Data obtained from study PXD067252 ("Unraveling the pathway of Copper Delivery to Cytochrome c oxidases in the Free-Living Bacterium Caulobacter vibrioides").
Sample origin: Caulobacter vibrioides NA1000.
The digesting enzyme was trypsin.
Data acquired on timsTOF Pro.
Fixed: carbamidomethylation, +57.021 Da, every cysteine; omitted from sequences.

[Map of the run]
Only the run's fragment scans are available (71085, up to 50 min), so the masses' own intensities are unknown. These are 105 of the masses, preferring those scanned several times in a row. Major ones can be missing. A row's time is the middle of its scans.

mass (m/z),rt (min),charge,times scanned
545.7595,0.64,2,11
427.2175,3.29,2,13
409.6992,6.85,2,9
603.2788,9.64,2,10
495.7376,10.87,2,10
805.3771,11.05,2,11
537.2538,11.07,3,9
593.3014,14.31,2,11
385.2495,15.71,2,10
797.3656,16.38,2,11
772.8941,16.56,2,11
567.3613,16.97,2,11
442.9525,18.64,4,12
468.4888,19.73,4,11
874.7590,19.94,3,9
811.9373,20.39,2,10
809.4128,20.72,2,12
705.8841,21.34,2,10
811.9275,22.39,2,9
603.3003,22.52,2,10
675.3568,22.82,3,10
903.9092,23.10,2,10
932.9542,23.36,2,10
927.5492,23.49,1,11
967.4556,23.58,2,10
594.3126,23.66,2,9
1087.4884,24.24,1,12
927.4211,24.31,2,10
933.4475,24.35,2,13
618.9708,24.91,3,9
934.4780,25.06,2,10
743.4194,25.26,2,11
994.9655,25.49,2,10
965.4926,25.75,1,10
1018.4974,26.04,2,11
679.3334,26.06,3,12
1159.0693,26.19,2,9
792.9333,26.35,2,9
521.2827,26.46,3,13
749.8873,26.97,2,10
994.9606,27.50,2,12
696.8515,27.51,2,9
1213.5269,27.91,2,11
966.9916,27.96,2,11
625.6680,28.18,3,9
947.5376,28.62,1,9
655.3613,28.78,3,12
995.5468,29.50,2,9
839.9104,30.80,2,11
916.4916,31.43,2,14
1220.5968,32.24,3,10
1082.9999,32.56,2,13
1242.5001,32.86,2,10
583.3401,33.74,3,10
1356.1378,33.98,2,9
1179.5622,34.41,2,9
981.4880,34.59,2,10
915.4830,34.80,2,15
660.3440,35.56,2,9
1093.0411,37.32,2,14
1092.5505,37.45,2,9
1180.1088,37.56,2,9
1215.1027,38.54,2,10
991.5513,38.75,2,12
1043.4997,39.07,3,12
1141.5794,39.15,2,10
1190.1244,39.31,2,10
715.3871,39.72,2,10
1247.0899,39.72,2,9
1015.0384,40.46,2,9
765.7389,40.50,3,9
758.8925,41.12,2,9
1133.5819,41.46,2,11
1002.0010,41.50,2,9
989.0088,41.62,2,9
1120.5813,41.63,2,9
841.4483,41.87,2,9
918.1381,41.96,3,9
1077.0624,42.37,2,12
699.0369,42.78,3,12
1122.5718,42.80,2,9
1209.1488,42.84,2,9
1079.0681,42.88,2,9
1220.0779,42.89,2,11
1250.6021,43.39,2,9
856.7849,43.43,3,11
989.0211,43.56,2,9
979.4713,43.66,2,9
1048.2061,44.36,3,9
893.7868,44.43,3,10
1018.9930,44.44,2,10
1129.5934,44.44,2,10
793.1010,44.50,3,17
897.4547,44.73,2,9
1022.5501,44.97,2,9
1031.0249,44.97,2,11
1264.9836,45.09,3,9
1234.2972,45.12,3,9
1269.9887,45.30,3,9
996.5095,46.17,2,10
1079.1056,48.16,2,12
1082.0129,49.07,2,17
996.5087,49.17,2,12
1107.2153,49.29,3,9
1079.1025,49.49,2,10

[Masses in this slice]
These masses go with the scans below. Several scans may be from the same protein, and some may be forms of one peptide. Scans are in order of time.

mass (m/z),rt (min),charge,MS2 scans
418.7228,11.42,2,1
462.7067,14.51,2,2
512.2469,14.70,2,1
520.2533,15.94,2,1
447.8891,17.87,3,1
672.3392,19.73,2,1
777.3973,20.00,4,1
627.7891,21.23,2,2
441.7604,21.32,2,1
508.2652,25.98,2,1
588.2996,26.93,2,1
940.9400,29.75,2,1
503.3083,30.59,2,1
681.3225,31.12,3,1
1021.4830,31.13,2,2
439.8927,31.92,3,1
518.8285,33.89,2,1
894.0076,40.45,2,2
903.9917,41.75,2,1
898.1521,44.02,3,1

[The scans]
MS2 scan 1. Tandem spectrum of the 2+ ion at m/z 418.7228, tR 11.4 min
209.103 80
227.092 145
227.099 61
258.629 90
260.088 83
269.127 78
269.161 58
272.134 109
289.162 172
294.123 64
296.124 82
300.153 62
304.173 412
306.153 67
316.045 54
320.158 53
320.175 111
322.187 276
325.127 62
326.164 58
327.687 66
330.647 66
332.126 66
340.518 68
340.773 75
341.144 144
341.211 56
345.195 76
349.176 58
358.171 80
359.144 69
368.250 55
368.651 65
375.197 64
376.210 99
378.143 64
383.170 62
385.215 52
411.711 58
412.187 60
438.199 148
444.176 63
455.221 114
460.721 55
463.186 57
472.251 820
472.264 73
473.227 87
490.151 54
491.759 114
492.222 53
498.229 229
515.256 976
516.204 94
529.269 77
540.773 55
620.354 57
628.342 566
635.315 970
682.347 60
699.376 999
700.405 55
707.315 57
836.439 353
ID: HAIPENR
Chance of being right: 99%
Lower-ranked matches: none in contention
Protein: Biotin carboxylase (CCNA_03320, A0A0H3CBA7)
Annotated peaks:
209.103 80 b2
227.092 145 none
227.099 61 none
258.629 90 none
260.088 83 none
269.127 78 none
269.161 58 none
272.134 109 y2-NH3
289.162 172 y2
294.123 64 none
296.124 82 none
300.153 62 none
304.173 412 b3-H2O
306.153 67 none
316.045 54 none
320.158 53 none
320.175 111 none
322.187 276 b3
325.127 62 none
326.164 58 none
327.687 66 none
330.647 66 none
332.126 66 none
340.518 68 none
340.773 75 none
341.144 144 PEN internal
341.211 56 none
345.195 76 none
349.176 58 none
358.171 80 none
359.144 69 none
368.250 55 none
368.651 65 none
375.197 64 none
376.210 99 none
378.143 64 none
383.170 62 none
385.215 52 none
411.711 58 none
412.187 60 none
438.199 148 none
444.176 63 none
455.221 114 none
460.721 55 none
463.186 57 none
472.251 820 none
472.264 73 none
473.227 87 none
490.151 54 none
491.759 114 none
492.222 53 none
498.229 229 y4-NH3
515.256 976 y4
516.204 94 none
529.269 77 none
540.773 55 none
620.354 57 none
628.342 566 y5
635.315 970 none
682.347 60 y6-NH3
699.376 999 y6
700.405 55 none
707.315 57 none
836.439 353 p

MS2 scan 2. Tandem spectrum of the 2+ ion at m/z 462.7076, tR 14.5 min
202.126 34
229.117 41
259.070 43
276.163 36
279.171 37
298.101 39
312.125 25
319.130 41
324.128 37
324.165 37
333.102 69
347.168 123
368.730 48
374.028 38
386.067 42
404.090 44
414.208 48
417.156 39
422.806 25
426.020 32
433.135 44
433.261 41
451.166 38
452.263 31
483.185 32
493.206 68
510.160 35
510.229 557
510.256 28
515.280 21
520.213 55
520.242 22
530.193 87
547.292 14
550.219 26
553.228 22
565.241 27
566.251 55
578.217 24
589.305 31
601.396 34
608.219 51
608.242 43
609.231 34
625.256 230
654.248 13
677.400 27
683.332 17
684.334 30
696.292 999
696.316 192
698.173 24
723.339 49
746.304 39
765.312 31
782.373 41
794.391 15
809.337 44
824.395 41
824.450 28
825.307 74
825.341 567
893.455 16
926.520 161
ID: VEADYGDR
Chance of being right: 99%
Lower-ranked matches: none in contention
Protein: MA superfamily peptidase (CCNA_01121, A0A0H3C5N3)
Annotated peaks:
202.126 34 none
229.117 41 b2
259.070 43 none
276.163 36 none
279.171 37 none
298.101 39 none
312.125 25 none
319.130 41 none
324.128 37 none
324.165 37 none
333.102 69 none
347.168 123 y3
368.730 48 none
374.028 38 none
386.067 42 none
404.090 44 none
414.208 48 none
417.156 39 none
422.806 25 none
426.020 32 none
433.135 44 none
433.261 41 none
451.166 38 none
452.263 31 none
483.185 32 none
493.206 68 y4-NH3
510.160 35 none
510.229 557 y4
510.256 28 none
515.280 21 none
520.213 55 none
520.242 22 none
530.193 87 none
547.292 14 none
550.219 26 none
553.228 22 none
565.241 27 none
566.251 55 none
578.217 24 none
589.305 31 none
601.396 34 none
608.219 51 none
608.242 43 none
609.231 34 none
625.256 230 y5
654.248 13 none
677.400 27 none
683.332 17 none
684.334 30 none
696.292 999 y6
696.316 192 none
698.173 24 none
723.339 49 none
746.304 39 none
765.312 31 none
782.373 41 none
794.391 15 none
809.337 44 none
824.395 41 none
824.450 28 none
825.307 74 none
825.341 567 y7
893.455 16 none
926.520 161 none

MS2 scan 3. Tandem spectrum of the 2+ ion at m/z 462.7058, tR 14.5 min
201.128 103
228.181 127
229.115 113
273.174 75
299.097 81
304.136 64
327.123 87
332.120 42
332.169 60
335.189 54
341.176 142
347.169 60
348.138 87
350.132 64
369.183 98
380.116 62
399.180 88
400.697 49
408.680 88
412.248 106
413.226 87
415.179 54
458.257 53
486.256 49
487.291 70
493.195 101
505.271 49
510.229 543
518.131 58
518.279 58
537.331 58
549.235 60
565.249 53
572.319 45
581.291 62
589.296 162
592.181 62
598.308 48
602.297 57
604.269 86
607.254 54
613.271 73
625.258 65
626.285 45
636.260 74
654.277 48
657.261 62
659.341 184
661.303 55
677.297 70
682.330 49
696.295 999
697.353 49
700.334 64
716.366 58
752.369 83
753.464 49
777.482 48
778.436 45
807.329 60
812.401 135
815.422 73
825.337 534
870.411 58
The same precursor as scan 2 and at about the same time. The peaks in common include that scan's b2, y3, y4, y5, y6 and y7.
ID: VEADYGDR
Chance of being right: 99%
Lower-ranked matches: none in contention
Protein: MA superfamily peptidase (CCNA_01121, A0A0H3C5N3)
Annotated peaks:
201.128 103 none
228.181 127 none
229.115 113 b2
273.174 75 none
299.097 81 none
304.136 64 none
327.123 87 none
332.120 42 none
332.169 60 none
335.189 54 none
341.176 142 none
347.169 60 y3
348.138 87 none
350.132 64 ADY internal
369.183 98 none
380.116 62 none
399.180 88 none
400.697 49 none
408.680 88 none
412.248 106 none
413.226 87 none
415.179 54 b4
458.257 53 none
486.256 49 none
487.291 70 none
493.195 101 y4-NH3
505.271 49 none
510.229 543 y4
518.131 58 none
518.279 58 none
537.331 58 none
549.235 60 none
565.249 53 none
572.319 45 none
581.291 62 none
589.296 162 none
592.181 62 none
598.308 48 none
602.297 57 none
604.269 86 none
607.254 54 y5-H2O
613.271 73 none
625.258 65 y5
626.285 45 none
636.260 74 none
654.277 48 none
657.261 62 none
659.341 184 none
661.303 55 none
677.297 70 none
682.330 49 none
696.295 999 y6
697.353 49 none
700.334 64 none
716.366 58 none
752.369 83 none
753.464 49 none
777.482 48 none
778.436 45 none
807.329 60 y7-H2O
812.401 135 none
815.422 73 none
825.337 534 y7
870.411 58 none

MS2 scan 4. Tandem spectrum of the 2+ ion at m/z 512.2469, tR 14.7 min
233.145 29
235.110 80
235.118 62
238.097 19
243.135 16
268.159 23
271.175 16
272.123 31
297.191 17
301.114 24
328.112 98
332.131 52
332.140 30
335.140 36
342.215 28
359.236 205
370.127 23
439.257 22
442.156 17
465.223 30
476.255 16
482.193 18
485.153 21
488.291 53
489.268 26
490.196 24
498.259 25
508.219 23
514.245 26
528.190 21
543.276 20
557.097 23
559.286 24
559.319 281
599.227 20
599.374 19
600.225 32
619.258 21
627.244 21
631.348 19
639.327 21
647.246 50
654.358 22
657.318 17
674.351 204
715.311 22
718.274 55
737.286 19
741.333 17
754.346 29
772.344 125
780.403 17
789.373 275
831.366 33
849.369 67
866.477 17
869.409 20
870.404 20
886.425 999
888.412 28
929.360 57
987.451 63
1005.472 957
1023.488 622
ID: HPDDAEALR
Chance of being right: 99%
Lower-ranked matches: none in contention
Protein: MA superfamily peptidase (CCNA_01121, A0A0H3C5N3)
Annotated peaks:
233.145 29 none
235.110 80 none
235.118 62 b2
238.097 19 none
243.135 16 none
268.159 23 none
271.175 16 y2-NH3
272.123 31 AEA internal
297.191 17 none
301.114 24 none
328.112 98 PDD internal
332.131 52 b3-H2O
332.140 30 none
335.140 36 none
342.215 28 y3-NH3
359.236 205 y3
370.127 23 none
439.257 22 none
442.156 17 none
465.223 30 none
476.255 16 none
482.193 18 none
485.153 21 none
488.291 53 y4
489.268 26 none
490.196 24 none
498.259 25 none
508.219 23 none
514.245 26 none
528.190 21 PDDAE internal
543.276 20 none
557.097 23 none
559.286 24 none
559.319 281 y5
599.227 20 PDDAEA internal
599.374 19 none
600.225 32 none
619.258 21 none
627.244 21 none
631.348 19 none
639.327 21 none
647.246 50 b6-H2O
654.358 22 none
657.318 17 y6-NH3
674.351 204 y6
715.311 22 none
718.274 55 b7-H2O
737.286 19 none
741.333 17 none
754.346 29 none
772.344 125 y7-NH3
780.403 17 none
789.373 275 y7
831.366 33 b8-H2O
849.369 67 b8
866.477 17 none
869.409 20 y8-NH3
870.404 20 y8-NH3+i
886.425 999 y8
888.412 28 none
929.360 57 none
987.451 63 none
1005.472 957 none
1023.488 622 p

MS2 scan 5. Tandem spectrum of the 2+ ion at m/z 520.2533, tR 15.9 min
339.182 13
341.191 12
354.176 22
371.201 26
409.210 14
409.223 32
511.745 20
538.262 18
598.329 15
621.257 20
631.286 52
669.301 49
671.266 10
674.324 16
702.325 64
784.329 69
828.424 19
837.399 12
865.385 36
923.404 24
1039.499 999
ID: VRDMEAYR
Chance of being right: 99%
Lower-ranked matches: none in contention
Protein: Leucine-responsive regulatory family protein PutR (putR, A0A0H3C6G2)
Annotated peaks:
339.182 13 none
341.191 12 none
354.176 22 b3-NH3
371.201 26 b3
409.210 14 none
409.223 32 y3
511.745 20 p-NH3²⁺
538.262 18 y4
598.329 15 none
621.257 20 none
631.286 52 b5
669.301 49 y5
671.266 10 none
674.324 16 a6
702.325 64 b6
784.329 69 y6
828.424 19 none
837.399 12 none
865.385 36 b7
923.404 24 y7-NH3
1039.499 999 p

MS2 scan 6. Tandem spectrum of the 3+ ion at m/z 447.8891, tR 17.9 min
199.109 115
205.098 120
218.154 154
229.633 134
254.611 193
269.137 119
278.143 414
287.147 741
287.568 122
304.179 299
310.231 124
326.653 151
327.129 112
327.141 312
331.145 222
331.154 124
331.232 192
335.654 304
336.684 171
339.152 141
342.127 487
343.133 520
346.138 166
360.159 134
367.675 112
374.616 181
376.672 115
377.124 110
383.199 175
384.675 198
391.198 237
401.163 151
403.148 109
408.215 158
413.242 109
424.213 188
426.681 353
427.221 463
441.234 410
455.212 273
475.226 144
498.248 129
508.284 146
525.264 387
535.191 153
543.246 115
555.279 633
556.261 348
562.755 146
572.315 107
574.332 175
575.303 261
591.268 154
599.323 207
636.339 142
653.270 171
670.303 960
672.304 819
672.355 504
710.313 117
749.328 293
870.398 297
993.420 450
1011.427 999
ID: FRHNDPEDLAK
Chance of being right: 99%
Lower-ranked matches: none in contention
Protein: Serine palmitoyltransferase (spt, A0A0H3C7E9)
Annotated peaks:
199.109 115 none
205.098 120 none
218.154 154 y2
229.633 134 none
254.611 193 none
269.137 119 b4-H2O²⁺
278.143 414 b4²⁺
287.147 741 b2-NH3
287.568 122 none
304.179 299 b2
310.231 124 none
326.653 151 b5-H2O²⁺
327.129 112 NDP internal
327.141 312 b5-NH3²⁺
331.145 222 none
331.154 124 none
331.232 192 y3
335.654 304 b5²⁺
336.684 171 y6²⁺
339.152 141 none
342.127 487 DPE internal
343.133 520 none
346.138 166 none
360.159 134 none
367.675 112 none
374.616 181 none
376.672 115 none
377.124 110 none
383.199 175 none
384.675 198 none
391.198 237 none
401.163 151 none
403.148 109 none
408.215 158 none
413.242 109 a3
424.213 188 b3-NH3
426.681 353 none
427.221 463 none
441.234 410 b3
455.212 273 PEDL internal
475.226 144 none
498.248 129 none
508.284 146 none
525.264 387 none
535.191 153 none
543.246 115 none
555.279 633 b4
556.261 348 none
562.755 146 b9²⁺
572.315 107 none
574.332 175 none
575.303 261 y5
591.268 154 none
599.323 207 none
636.339 142 none
653.270 171 b5-NH3
670.303 960 b5
672.304 819 none
672.355 504 y6
710.313 117 none
749.328 293 none
870.398 297 none
993.420 450 b8-H2O
1011.427 999 b8

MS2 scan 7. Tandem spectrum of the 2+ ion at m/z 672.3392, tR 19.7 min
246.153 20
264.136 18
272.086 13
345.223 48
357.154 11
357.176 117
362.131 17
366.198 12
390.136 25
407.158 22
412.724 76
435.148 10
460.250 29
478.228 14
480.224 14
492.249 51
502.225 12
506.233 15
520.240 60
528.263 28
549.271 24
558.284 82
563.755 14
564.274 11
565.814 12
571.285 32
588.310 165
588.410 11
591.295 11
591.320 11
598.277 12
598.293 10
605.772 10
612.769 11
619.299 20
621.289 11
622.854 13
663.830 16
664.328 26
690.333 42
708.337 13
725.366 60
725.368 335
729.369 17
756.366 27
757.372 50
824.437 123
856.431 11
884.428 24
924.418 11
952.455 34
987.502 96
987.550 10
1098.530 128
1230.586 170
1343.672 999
ID: DARNAVEGVGEAR
Chance of being right: 30%
Lower-ranked matches: none in contention
Protein: Uncharacterized protein (CC_0739, Q9AA67), if the peptide is right
Annotated peaks:
246.153 20 y2
264.136 18 none
272.086 13 none
345.223 48 none
357.154 11 none
357.176 117 none
362.131 17 none
366.198 12 none
390.136 25 none
407.158 22 none
412.724 76 none
435.148 10 none
460.250 29 none
478.228 14 none
480.224 14 none
492.249 51 y10-H2O²⁺
502.225 12 none
506.233 15 none
520.240 60 none
528.263 28 b5
549.271 24 none
558.284 82 none
563.755 14 none
564.274 11 none
565.814 12 none
571.285 32 y6-NH3
588.310 165 y6
588.410 11 none
591.295 11 none
591.320 11 none
598.277 12 none
598.293 10 none
605.772 10 none
612.769 11 none
619.299 20 none
621.289 11 none
622.854 13 none
663.830 16 p-NH3²⁺
664.328 26 none
690.333 42 none
708.337 13 none
725.366 60 none
725.368 335 none
729.369 17 none
756.366 27 b7
757.372 50 none
824.437 123 none
856.431 11 none
884.428 24 none
924.418 11 none
952.455 34 b10-NH3
987.502 96 none
987.550 10 none
1098.530 128 b11
1230.586 170 none
1343.672 999 p

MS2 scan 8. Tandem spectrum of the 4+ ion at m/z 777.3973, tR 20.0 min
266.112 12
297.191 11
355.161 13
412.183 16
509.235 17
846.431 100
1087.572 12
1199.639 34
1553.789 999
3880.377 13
ID: not identified

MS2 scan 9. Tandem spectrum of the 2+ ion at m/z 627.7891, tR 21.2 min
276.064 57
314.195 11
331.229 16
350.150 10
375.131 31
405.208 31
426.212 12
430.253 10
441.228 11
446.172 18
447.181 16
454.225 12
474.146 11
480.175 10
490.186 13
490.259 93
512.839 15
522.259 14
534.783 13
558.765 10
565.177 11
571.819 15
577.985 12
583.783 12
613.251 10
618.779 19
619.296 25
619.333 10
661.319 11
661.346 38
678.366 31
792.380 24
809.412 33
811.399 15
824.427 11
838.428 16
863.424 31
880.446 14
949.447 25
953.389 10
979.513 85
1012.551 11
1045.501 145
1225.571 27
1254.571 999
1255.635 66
ID: CDVAMSYRPR
Chance of being right: 90%
Lower-ranked matches: none in contention
Protein: MarR-family HTH transcriptional regulator / N-acyltransferase (CCNA_03989, A0A0H3J4B5)
Annotated peaks:
276.064 57 b2
314.195 11 none
331.229 16 none
350.150 10 none
375.131 31 b3
405.208 31 y6²⁺
426.212 12 none
430.253 10 none
441.228 11 none
446.172 18 b4
447.181 16 none
454.225 12 none
474.146 11 none
480.175 10 none
490.186 13 none
490.259 93 y8²⁺
512.839 15 none
522.259 14 none
534.783 13 none
558.765 10 none
565.177 11 none
571.819 15 none
577.985 12 none
583.783 12 none
613.251 10 none
618.779 19 p-H2O²⁺
619.296 25 none
619.333 10 none
661.319 11 none
661.346 38 y5-NH3
678.366 31 y5
792.380 24 y6-NH3
809.412 33 y6
811.399 15 none
824.427 11 none
838.428 16 none
863.424 31 y7-NH3
880.446 14 y7
949.447 25 none
953.389 10 none
979.513 85 y8
1012.551 11 none
1045.501 145 none
1225.571 27 none
1254.571 999 p
1255.635 66 none

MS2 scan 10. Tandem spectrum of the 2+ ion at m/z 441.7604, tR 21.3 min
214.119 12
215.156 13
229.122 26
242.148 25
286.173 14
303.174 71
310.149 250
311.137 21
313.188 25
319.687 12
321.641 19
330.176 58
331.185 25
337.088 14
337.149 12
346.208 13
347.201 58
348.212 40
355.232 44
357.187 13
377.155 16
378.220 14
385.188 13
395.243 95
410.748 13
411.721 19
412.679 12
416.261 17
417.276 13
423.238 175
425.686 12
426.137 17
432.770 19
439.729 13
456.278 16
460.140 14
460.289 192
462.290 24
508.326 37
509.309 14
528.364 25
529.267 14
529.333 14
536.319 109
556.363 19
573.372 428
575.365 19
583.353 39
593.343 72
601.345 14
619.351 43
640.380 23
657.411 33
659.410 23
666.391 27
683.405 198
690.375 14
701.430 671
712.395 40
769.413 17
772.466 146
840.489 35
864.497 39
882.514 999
ID: AVALPGAGAR
Chance of being right: 90%
Lower-ranked matches: none in contention
Protein: Biotin carboxylase (CCNA_03320, A0A0H3CBA7)
Annotated peaks:
214.119 12 none
215.156 13 none
229.122 26 none
242.148 25 b3
286.173 14 none
303.174 71 y3
310.149 250 none
311.137 21 none
313.188 25 none
319.687 12 none
321.641 19 none
330.176 58 none
331.185 25 none
337.088 14 none
337.149 12 none
346.208 13 none
347.201 58 none
348.212 40 none
355.232 44 b4
357.187 13 y4-NH3
377.155 16 none
378.220 14 none
385.188 13 none
395.243 95 none
410.748 13 none
411.721 19 none
412.679 12 none
416.261 17 none
417.276 13 none
423.238 175 none
425.686 12 none
426.137 17 none
432.770 19 none
439.729 13 none
456.278 16 none
460.140 14 none
460.289 192 none
462.290 24 none
508.326 37 none
509.309 14 b6
528.364 25 none
529.267 14 none
529.333 14 none
536.319 109 none
556.363 19 none
573.372 428 none
575.365 19 none
583.353 39 none
593.343 72 none
601.345 14 none
619.351 43 b8-H2O
640.380 23 none
657.411 33 none
659.410 23 none
666.391 27 none
683.405 198 none
690.375 14 none
701.430 671 none
712.395 40 none
769.413 17 none
772.466 146 none
840.489 35 none
864.497 39 none
882.514 999 p

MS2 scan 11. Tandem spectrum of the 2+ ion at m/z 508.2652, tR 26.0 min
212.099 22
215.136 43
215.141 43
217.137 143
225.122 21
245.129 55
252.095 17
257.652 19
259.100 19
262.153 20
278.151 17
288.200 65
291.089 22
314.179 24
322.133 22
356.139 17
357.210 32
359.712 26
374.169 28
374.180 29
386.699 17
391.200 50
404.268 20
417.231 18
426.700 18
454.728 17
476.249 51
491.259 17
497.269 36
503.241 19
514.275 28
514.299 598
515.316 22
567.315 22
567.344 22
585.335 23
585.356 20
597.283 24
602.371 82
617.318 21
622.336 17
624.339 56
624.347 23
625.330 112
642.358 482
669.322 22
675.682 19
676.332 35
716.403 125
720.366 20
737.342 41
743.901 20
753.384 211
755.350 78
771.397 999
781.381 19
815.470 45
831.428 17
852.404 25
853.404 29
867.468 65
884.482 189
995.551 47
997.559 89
ID: MIEQPELR
Chance of being right: 99%
Lower-ranked matches: none in contention
Protein: Serine palmitoyltransferase (spt, A0A0H3C7E9)
Annotated peaks:
212.099 22 none
215.136 43 none
215.141 43 none
217.137 143 a2
225.122 21 none
245.129 55 b2
252.095 17 none
257.652 19 y4²⁺
259.100 19 none
262.153 20 none
278.151 17 none
288.200 65 y2
291.089 22 none
314.179 24 none
322.133 22 none
356.139 17 none
357.210 32 none
359.712 26 none
374.169 28 b3
374.180 29 none
386.699 17 none
391.200 50 none
404.268 20 none
417.231 18 none
426.700 18 none
454.728 17 none
476.249 51 none
491.259 17 none
497.269 36 y4-NH3
503.241 19 none
514.275 28 none
514.299 598 y4
515.316 22 none
567.315 22 none
567.344 22 none
585.335 23 none
585.356 20 none
597.283 24 none
602.371 82 none
617.318 21 none
622.336 17 none
624.339 56 none
624.347 23 y5-H2O
625.330 112 y5-NH3
642.358 482 y5
669.322 22 none
675.682 19 none
676.332 35 none
716.403 125 none
720.366 20 none
737.342 41 none
743.901 20 none
753.384 211 y6-H2O
755.350 78 none
771.397 999 y6
781.381 19 none
815.470 45 none
831.428 17 none
852.404 25 none
853.404 29 none
867.468 65 y7-NH3
884.482 189 y7
995.551 47 none
997.559 89 none

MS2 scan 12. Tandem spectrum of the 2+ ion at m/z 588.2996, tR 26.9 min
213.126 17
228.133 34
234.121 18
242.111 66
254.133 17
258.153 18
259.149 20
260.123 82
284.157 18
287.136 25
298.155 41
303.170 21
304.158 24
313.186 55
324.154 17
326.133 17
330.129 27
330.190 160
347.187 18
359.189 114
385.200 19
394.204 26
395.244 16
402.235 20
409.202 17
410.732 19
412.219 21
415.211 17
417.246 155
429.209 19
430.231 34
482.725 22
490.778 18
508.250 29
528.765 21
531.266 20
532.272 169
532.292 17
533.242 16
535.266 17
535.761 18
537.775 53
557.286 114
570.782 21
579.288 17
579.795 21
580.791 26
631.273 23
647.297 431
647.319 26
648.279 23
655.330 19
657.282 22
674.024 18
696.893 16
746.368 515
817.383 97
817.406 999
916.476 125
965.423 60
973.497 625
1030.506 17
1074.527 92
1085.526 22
ID: TTGVAVDDLER
Chance of being right: 99%
Lower-ranked matches: none in contention
Protein: MA superfamily peptidase (CCNA_01121, A0A0H3C5N3)
Annotated peaks:
213.126 17 none
228.133 34 GVA internal
234.121 18 none
242.111 66 b3-H2O
254.133 17 none
258.153 18 none
259.149 20 none
260.123 82 b3
284.157 18 none
287.136 25 y2-NH3
298.155 41 none
303.170 21 none
304.158 24 y2
313.186 55 none
324.154 17 y5²⁺
326.133 17 none
330.129 27 VDD internal
330.190 160 none
347.187 18 none
359.189 114 b4
385.200 19 none
394.204 26 none
395.244 16 none
402.235 20 a5
409.202 17 y7²⁺
410.732 19 none
412.219 21 b5-H2O
415.211 17 none
417.246 155 y3
429.209 19 none
430.231 34 b5
482.725 22 none
490.778 18 none
508.250 29 none
528.765 21 y10-H2O²⁺
531.266 20 none
532.272 169 y4
532.292 17 none
533.242 16 none
535.266 17 none
535.761 18 none
537.775 53 y10²⁺
557.286 114 none
570.782 21 none
579.288 17 p-H2O²⁺
579.795 21 p-H2O²⁺+i
580.791 26 none
631.273 23 none
647.297 431 y5
647.319 26 none
648.279 23 none
655.330 19 none
657.282 22 none
674.024 18 none
696.893 16 none
746.368 515 y6
817.383 97 none
817.406 999 y7
916.476 125 y8
965.423 60 none
973.497 625 y9
1030.506 17 none
1074.527 92 none
1085.526 22 none

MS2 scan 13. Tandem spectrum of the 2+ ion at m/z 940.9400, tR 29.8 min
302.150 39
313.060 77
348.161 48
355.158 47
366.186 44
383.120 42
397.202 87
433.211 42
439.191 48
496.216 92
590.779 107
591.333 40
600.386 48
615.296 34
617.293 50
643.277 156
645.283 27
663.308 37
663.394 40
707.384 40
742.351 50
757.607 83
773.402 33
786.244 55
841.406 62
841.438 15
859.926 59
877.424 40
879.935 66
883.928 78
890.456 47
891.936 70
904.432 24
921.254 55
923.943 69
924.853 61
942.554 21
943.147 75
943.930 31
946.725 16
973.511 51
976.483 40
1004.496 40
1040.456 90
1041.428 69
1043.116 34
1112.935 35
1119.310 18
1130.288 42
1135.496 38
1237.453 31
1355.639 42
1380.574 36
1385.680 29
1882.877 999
ID: AESAHFVVYSDGGESGLR
Chance of being right: 90%
Lower-ranked matches: none in contention
Protein: MA superfamily peptidase (CCNA_01121, A0A0H3C5N3)
Annotated peaks:
302.150 39 none
313.060 77 none
348.161 48 none
355.158 47 none
366.186 44 none
383.120 42 none
397.202 87 none
433.211 42 none
439.191 48 none
496.216 92 b5
590.779 107 none
591.333 40 none
600.386 48 none
615.296 34 none
617.293 50 none
643.277 156 b6
645.283 27 none
663.308 37 none
663.394 40 none
707.384 40 none
742.351 50 b7
757.607 83 none
773.402 33 none
786.244 55 none
841.406 62 b8
841.438 15 none
859.926 59 none
877.424 40 none
879.935 66 none
883.928 78 none
890.456 47 none
891.936 70 none
904.432 24 none
921.254 55 none
923.943 69 none
924.853 61 none
942.554 21 none
943.147 75 none
943.930 31 none
946.725 16 none
973.511 51 none
976.483 40 a9
1004.496 40 b9
1040.456 90 y10
1041.428 69 none
1043.116 34 none
1112.935 35 none
1119.310 18 none
1130.288 42 none
1135.496 38 none
1237.453 31 none
1355.639 42 none
1380.574 36 none
1385.680 29 y13
1882.877 999 none

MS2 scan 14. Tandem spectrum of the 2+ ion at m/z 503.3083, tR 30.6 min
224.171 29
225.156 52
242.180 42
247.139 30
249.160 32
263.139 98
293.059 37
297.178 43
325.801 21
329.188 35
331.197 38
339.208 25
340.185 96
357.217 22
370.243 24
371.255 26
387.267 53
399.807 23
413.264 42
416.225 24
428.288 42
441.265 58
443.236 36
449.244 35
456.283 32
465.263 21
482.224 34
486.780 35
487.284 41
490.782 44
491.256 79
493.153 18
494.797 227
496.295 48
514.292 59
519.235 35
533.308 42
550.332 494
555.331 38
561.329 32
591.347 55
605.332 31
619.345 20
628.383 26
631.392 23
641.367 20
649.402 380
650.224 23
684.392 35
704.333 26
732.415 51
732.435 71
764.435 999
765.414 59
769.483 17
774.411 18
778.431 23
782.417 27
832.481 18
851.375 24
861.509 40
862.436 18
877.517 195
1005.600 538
ID: KLDVYLVR
Chance of being right: 99%
Lower-ranked matches: none in contention
Protein: MA superfamily peptidase (CCNA_01121, A0A0H3C5N3)
Annotated peaks:
224.171 29 none
225.156 52 b2-NH3
242.180 42 none
247.139 30 none
249.160 32 none
263.139 98 VY internal
293.059 37 none
297.178 43 none
325.801 21 none
329.188 35 none
331.197 38 none
339.208 25 b3-H2O
340.185 96 b3-NH3
357.217 22 b3
370.243 24 y3-NH3
371.255 26 none
387.267 53 y3
399.807 23 none
413.264 42 none
416.225 24 none
428.288 42 a4
441.265 58 none
443.236 36 none
449.244 35 none
456.283 32 b4
465.263 21 none
482.224 34 none
486.780 35 none
487.284 41 none
490.782 44 none
491.256 79 none
493.153 18 none
494.797 227 p-NH3²⁺
496.295 48 none
514.292 59 none
519.235 35 none
533.308 42 y4-NH3
550.332 494 y4
555.331 38 none
561.329 32 none
591.347 55 a5
605.332 31 none
619.345 20 b5
628.383 26 none
631.392 23 none
641.367 20 none
649.402 380 y5
650.224 23 none
684.392 35 none
704.333 26 none
732.415 51 none
732.435 71 b6
764.435 999 y6
765.414 59 none
769.483 17 none
774.411 18 none
778.431 23 none
782.417 27 none
832.481 18 none
851.375 24 none
861.509 40 none
862.436 18 none
877.517 195 y7
1005.600 538 none

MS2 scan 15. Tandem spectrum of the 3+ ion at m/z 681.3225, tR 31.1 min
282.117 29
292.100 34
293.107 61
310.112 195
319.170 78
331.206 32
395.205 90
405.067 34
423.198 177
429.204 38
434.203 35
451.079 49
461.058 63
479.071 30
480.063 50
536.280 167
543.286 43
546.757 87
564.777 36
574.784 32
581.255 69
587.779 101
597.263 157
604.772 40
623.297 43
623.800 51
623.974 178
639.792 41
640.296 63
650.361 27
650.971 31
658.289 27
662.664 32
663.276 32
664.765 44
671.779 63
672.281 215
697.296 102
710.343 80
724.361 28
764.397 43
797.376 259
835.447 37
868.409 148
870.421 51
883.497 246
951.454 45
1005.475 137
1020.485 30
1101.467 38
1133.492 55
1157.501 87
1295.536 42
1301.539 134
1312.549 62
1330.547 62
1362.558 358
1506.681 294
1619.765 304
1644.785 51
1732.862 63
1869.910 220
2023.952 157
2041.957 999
ID: GDHLILDADSHASIYDGSR
Chance of being right: 99%
Lower-ranked matches: none in contention
Protein: Serine palmitoyltransferase (spt, A0A0H3C7E9)
Annotated peaks:
282.117 29 a3
292.100 34 b3-H2O
293.107 61 none
310.112 195 b3
319.170 78 y3
331.206 32 none
395.205 90 a4
405.067 34 none
423.198 177 b4
429.204 38 none
434.203 35 y4
451.079 49 none
461.058 63 none
479.071 30 none
480.063 50 none
536.280 167 b5
543.286 43 none
546.757 87 y10²⁺
564.777 36 none
574.784 32 none
581.255 69 none
587.779 101 b11²⁺
597.263 157 y5
604.772 40 none
623.297 43 b12²⁺
623.800 51 b12²⁺+i
623.974 178 y17³⁺
639.792 41 y12²⁺
640.296 63 y12²⁺+i
650.361 27 none
650.971 31 none
658.289 27 none
662.664 32 none
663.276 32 none
664.765 44 none
671.779 63 none
672.281 215 none
697.296 102 y13²⁺
710.343 80 y6
724.361 28 none
764.397 43 b7
797.376 259 y7
835.447 37 b8
868.409 148 y8
870.421 51 none
883.497 246 none
951.454 45 none
1005.475 137 y9
1020.485 30 none
1101.467 38 none
1133.492 55 none
1157.501 87 none
1295.536 42 none
1301.539 134 none
1312.549 62 none
1330.547 62 none
1362.558 358 none
1506.681 294 y14
1619.765 304 y15
1644.785 51 none
1732.862 63 y16
1869.910 220 y17
2023.952 157 none
2041.957 999 p

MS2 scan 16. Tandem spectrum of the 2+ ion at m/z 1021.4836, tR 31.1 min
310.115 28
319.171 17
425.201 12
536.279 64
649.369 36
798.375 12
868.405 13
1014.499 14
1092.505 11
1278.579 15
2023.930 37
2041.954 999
Same neutral mass as scan 15, in a different charge state and at about the same time. The peaks in common include scan 15's b3, b5, y3 and y8.
ID: GDHLILDADSHASIYDGSR
Chance of being right: 90%
Lower-ranked matches: none in contention
Protein: Serine palmitoyltransferase (spt, A0A0H3C7E9)
Annotated peaks:
310.115 28 b3
319.171 17 y3
425.201 12 none
536.279 64 b5
649.369 36 b6
798.375 12 none
868.405 13 y8
1014.499 14 none
1092.505 11 y10
1278.579 15 y12
2023.930 37 none
2041.954 999 p

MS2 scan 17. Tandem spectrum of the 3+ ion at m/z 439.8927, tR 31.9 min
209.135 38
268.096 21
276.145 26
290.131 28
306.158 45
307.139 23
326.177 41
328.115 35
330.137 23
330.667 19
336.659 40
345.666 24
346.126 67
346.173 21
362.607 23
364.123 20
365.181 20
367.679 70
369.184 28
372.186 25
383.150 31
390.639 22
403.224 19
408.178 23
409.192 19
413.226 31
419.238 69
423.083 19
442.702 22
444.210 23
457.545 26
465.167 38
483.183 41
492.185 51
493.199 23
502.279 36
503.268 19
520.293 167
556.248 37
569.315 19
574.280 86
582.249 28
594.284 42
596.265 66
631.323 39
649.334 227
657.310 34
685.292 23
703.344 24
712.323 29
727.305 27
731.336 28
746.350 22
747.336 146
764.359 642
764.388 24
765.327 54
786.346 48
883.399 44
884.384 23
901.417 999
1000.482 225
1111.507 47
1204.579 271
ID: LGFVHDETIMR
Chance of being right: 99%
Lower-ranked matches: none in contention
Protein: MarR-family HTH transcriptional regulator / N-acyltransferase (CCNA_03989, A0A0H3J4B5)
Annotated peaks:
209.135 38 none
268.096 21 none
276.145 26 none
290.131 28 none
306.158 45 y2
307.139 23 none
326.177 41 none
328.115 35 DET-H2O internal
330.137 23 none
330.667 19 none
336.659 40 none
345.666 24 none
346.126 67 DET internal
346.173 21 none
362.607 23 none
364.123 20 none
365.181 20 none
367.679 70 none
369.184 28 none
372.186 25 none
383.150 31 none
390.639 22 none
403.224 19 none
408.178 23 none
409.192 19 none
413.226 31 none
419.238 69 y3
423.083 19 none
442.702 22 y7-NH3²⁺
444.210 23 none
457.545 26 none
465.167 38 none
483.183 41 HDET internal
492.185 51 none
493.199 23 none
502.279 36 y4-H2O
503.268 19 y4-NH3
520.293 167 y4
556.248 37 none
569.315 19 none
574.280 86 y9²⁺
582.249 28 none
594.284 42 y10-NH3²⁺
596.265 66 none
631.323 39 y5-H2O
649.334 227 y5
657.310 34 none
685.292 23 none
703.344 24 none
712.323 29 none
727.305 27 none
731.336 28 none
746.350 22 y6-H2O
747.336 146 y6-NH3
764.359 642 y6
764.388 24 none
765.327 54 none
786.346 48 none
883.399 44 y7-H2O
884.384 23 y7-NH3
901.417 999 y7
1000.482 225 y8
1111.507 47 none
1204.579 271 y10

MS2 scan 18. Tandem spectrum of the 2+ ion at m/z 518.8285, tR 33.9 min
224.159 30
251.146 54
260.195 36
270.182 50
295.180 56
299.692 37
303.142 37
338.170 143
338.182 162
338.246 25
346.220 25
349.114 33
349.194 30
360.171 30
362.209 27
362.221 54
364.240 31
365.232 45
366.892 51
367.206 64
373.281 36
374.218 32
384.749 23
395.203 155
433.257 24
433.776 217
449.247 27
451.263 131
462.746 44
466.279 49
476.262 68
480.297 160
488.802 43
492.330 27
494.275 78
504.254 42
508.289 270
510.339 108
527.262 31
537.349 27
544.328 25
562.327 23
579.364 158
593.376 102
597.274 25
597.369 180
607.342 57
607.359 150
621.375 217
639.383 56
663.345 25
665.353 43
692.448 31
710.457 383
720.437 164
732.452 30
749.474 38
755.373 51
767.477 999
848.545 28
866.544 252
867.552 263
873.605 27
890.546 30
ID: AVVGLSHLLK
Chance of being right: 99%
Lower-ranked matches: none in contention
Protein: Conserved hypothetical membrane protein (CCNA_00417, A0A0H3C5U4)
Annotated peaks:
224.159 30 none
251.146 54 none
260.195 36 y2
270.182 50 b3
295.180 56 none
299.692 37 none
303.142 37 none
338.170 143 none
338.182 162 LSH internal
338.246 25 none
346.220 25 none
349.114 33 none
349.194 30 none
360.171 30 none
362.209 27 none
362.221 54 none
364.240 31 none
365.232 45 none
366.892 51 none
367.206 64 none
373.281 36 y3
374.218 32 none
384.749 23 none
395.203 155 GLSH internal
433.257 24 none
433.776 217 y8²⁺
449.247 27 none
451.263 131 LSHL internal
462.746 44 none
466.279 49 none
476.262 68 none
480.297 160 none
488.802 43 none
492.330 27 y4-H2O
494.275 78 none
504.254 42 none
508.289 270 none
510.339 108 y4
527.262 31 none
537.349 27 none
544.328 25 none
562.327 23 none
579.364 158 y5-H2O
593.376 102 none
597.274 25 none
597.369 180 y5
607.342 57 none
607.359 150 none
621.375 217 none
639.383 56 none
663.345 25 none
665.353 43 none
692.448 31 y6-H2O
710.457 383 y6
720.437 164 none
732.452 30 none
749.474 38 y7-H2O
755.373 51 none
767.477 999 y7
848.545 28 none
866.544 252 y8
867.552 263 y8+i
873.605 27 none
890.546 30 b9

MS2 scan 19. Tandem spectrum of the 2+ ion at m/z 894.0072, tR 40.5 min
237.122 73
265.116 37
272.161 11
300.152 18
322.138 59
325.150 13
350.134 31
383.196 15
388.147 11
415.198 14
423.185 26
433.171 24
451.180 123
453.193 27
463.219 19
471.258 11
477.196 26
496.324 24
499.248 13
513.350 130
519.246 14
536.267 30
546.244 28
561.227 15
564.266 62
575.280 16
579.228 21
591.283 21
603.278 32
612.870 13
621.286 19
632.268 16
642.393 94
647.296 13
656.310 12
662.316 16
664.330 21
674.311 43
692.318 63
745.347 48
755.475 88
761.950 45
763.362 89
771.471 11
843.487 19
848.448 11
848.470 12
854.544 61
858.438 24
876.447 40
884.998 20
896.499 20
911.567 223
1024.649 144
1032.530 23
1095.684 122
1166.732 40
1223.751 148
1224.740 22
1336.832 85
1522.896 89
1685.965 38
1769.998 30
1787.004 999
ID: TYGEIGAALGVIEPLKR
Chance of being right: 99%
Lower-ranked matches: none in contention
Protein: Serine palmitoyltransferase (spt, A0A0H3C7E9)
Annotated peaks:
237.122 73 a2
265.116 37 b2
272.161 11 none
300.152 18 none
322.138 59 b3
325.150 13 none
350.134 31 YGE internal
383.196 15 none
388.147 11 none
415.198 14 none
423.185 26 a4
433.171 24 b4-H2O
451.180 123 b4
453.193 27 none
463.219 19 YGEI internal
471.258 11 none
477.196 26 none
496.324 24 y4-NH3
499.248 13 none
513.350 130 y4
519.246 14 none
536.267 30 a5
546.244 28 none
561.227 15 none
564.266 62 b5
575.280 16 none
579.228 21 none
591.283 21 none
603.278 32 b6-H2O
612.870 13 none
621.286 19 b6
632.268 16 none
642.393 94 y5
647.296 13 none
656.310 12 none
662.316 16 none
664.330 21 a7
674.311 43 b7-H2O
692.318 63 b7
745.347 48 b8-H2O
755.475 88 y6
761.950 45 y15²⁺
763.362 89 b8
771.471 11 none
843.487 19 y16²⁺
848.448 11 a9
848.470 12 none
854.544 61 y7
858.438 24 b9-H2O
876.447 40 b9
884.998 20 p-H2O²⁺
896.499 20 none
911.567 223 y8
1024.649 144 y9
1032.530 23 b11
1095.684 122 y10
1166.732 40 y11
1223.751 148 y12
1224.740 22 none
1336.832 85 y13
1522.896 89 y15
1685.965 38 y16
1769.998 30 none
1787.004 999 p

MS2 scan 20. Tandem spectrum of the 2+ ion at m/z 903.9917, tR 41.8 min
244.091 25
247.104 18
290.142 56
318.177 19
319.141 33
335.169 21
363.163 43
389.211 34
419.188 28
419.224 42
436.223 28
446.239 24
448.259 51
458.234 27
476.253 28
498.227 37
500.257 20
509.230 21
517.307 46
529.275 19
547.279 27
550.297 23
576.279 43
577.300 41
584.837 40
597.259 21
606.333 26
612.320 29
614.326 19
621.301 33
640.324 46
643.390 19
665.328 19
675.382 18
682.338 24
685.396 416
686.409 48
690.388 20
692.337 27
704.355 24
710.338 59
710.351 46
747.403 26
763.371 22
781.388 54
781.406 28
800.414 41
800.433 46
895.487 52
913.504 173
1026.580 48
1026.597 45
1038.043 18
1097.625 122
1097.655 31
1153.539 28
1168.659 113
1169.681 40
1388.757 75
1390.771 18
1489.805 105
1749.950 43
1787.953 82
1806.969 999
ID: GFITGYAALLDPAKVDR
Chance of being right: 99%
Lower-ranked matches: none in contention
Protein: Leucine-responsive regulatory family protein PutR (putR, A0A0H3C6G2)
Annotated peaks:
244.091 25 none
247.104 18 none
290.142 56 y2
318.177 19 b3
319.141 33 none
335.169 21 none
363.163 43 GYAA internal
389.211 34 y3
419.188 28 none
419.224 42 b4
436.223 28 none
446.239 24 none
448.259 51 y8-H2O²⁺
458.234 27 b5-H2O
476.253 28 b5
498.227 37 none
500.257 20 none
509.230 21 none
517.307 46 y4
529.275 19 none
547.279 27 none
550.297 23 none
576.279 43 none
577.300 41 none
584.837 40 y11²⁺
597.259 21 none
606.333 26 none
612.320 29 none
614.326 19 none
621.301 33 b6-H2O
640.324 46 none
643.390 19 none
665.328 19 none
675.382 18 none
682.338 24 none
685.396 416 y6
686.409 48 none
690.388 20 none
692.337 27 b7-H2O
704.355 24 none
710.338 59 none
710.351 46 b7
747.403 26 none
763.371 22 b8-H2O
781.388 54 b8
781.406 28 none
800.414 41 none
800.433 46 y7
895.487 52 p-NH3²⁺
913.504 173 y8
1026.580 48 none
1026.597 45 y9
1038.043 18 none
1097.625 122 y10
1097.655 31 none
1153.539 28 none
1168.659 113 y11
1169.681 40 none
1388.757 75 y13
1390.771 18 none
1489.805 105 y14
1749.950 43 y16
1787.953 82 none
1806.969 999 p

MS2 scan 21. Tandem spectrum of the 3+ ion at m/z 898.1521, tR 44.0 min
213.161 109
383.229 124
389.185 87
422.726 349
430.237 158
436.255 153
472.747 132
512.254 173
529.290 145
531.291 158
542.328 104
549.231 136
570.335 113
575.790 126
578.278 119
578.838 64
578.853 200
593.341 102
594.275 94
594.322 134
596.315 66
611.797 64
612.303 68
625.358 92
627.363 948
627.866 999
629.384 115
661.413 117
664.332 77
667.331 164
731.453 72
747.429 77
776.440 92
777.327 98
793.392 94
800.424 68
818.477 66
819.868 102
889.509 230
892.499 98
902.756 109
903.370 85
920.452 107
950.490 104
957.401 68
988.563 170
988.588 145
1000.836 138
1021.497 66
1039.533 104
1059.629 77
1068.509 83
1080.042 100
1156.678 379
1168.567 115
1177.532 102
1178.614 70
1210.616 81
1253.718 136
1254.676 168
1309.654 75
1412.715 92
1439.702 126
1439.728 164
ID: VICRPYMFTASLPPAVAASTVTALR
Chance of being right: 90%
Lower-ranked matches: none in contention
Protein: Serine palmitoyltransferase (spt, A0A0H3C7E9)
Annotated peaks:
213.161 109 b2
383.229 124 none
389.185 87 none
422.726 349 none
430.237 158 none
436.255 153 y9-H2O²⁺
472.747 132 none
512.254 173 none
529.290 145 b4
531.291 158 none
542.328 104 y5-NH3
549.231 136 none
570.335 113 y12-NH3²⁺
575.790 126 b9-H2O²⁺
578.278 119 none
578.838 64 y12²⁺
578.853 200 none
593.341 102 none
594.275 94 none
594.322 134 none
596.315 66 none
611.797 64 b10-NH3²⁺
612.303 68 b10-NH3²⁺+i
625.358 92 none
627.363 948 y13²⁺
627.866 999 y13²⁺+i
629.384 115 none
661.413 117 none
664.332 77 none
667.331 164 none
731.453 72 none
747.429 77 y7
776.440 92 none
777.327 98 none
793.392 94 none
800.424 68 none
818.477 66 y8
819.868 102 none
889.509 230 y9
892.499 98 none
902.756 109 none
903.370 85 none
920.452 107 b7
950.490 104 none
957.401 68 none
988.563 170 none
988.588 145 y10
1000.836 138 none
1021.497 66 none
1039.533 104 none
1059.629 77 y11
1068.509 83 none
1080.042 100 none
1156.678 379 y12
1168.567 115 b9
1177.532 102 none
1178.614 70 none
1210.616 81 none
1253.718 136 y13
1254.676 168 none
1309.654 75 none
1412.715 92 none
1439.702 126 none
1439.728 164 b12

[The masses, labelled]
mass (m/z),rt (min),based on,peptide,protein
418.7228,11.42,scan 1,HAIPENR,Biotin carboxylase (A0A0H3CBA7)
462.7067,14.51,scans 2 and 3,VEADYGDR,MA superfamily peptidase (A0A0H3C5N3)
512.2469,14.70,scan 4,HPDDAEALR,MA superfamily peptidase (A0A0H3C5N3)
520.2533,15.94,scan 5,VRDMEAYR,putR
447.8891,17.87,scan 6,FRHNDPEDLAK,spt
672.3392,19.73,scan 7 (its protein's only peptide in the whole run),DARNAVEGVGEAR (only a guess),"Uncharacterized protein (Q9AA67), if the peptide is right (rests on one peptide)"
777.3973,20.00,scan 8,no label,-
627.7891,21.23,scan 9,CDVAMSYRPR,MarR-family HTH transcriptional regulator / N-acyltransferase (A0A0H3J4B5)
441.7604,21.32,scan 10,AVALPGAGAR,Biotin carboxylase (A0A0H3CBA7)
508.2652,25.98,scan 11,MIEQPELR,spt
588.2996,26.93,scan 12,TTGVAVDDLER,MA superfamily peptidase (A0A0H3C5N3)
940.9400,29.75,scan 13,AESAHFVVYSDGGESGLR,MA superfamily peptidase (A0A0H3C5N3)
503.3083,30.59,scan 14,KLDVYLVR,MA superfamily peptidase (A0A0H3C5N3)
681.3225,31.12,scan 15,GDHLILDADSHASIYDGSR,spt
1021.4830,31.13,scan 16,GDHLILDADSHASIYDGSR,spt
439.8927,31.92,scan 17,LGFVHDETIMR,MarR-family HTH transcriptional regulator / N-acyltransferase (A0A0H3J4B5)
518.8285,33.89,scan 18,AVVGLSHLLK,Conserved hypothetical membrane protein (A0A0H3C5U4)
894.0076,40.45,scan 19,TYGEIGAALGVIEPLKR,spt
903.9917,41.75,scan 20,GFITGYAALLDPAKVDR,putR
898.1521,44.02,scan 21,VICRPYMFTASLPPAVAASTVTALR,spt

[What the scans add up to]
- Scans 1 and 10: 2 peptides of Biotin carboxylase (CCNA_03320, A0A0H3CBA7). These scans cover residues 49-58 and 835-841 of its 1078 residues.
- Scans 2, 3, 4, 12, 13 and 14: 5 peptides of MA superfamily peptidase (CCNA_01121, A0A0H3C5N3). These scans cover residues 37-54, 83-90, 252-262, 342-349 and 363-371 of its 504 residues.
- Scans 5 and 20: 2 peptides of Leucine-responsive regulatory family protein PutR (putR, A0A0H3C6G2). These scans cover residues 50-66 and 115-122 of its 155 residues.
- Scans 6, 11, 15, 16, 19 and 21: 5 peptides of Serine palmitoyltransferase (spt, A0A0H3C7E9). These scans cover residues 127-145, 154-164, 265-289, 291-298 and 385-401 of its 404 residues.
- Scans 9 and 17: 2 peptides of MarR-family HTH transcriptional regulator / N-acyltransferase (CCNA_03989, A0A0H3J4B5). These scans cover residues 291-301 and 310-319 of its 319 residues.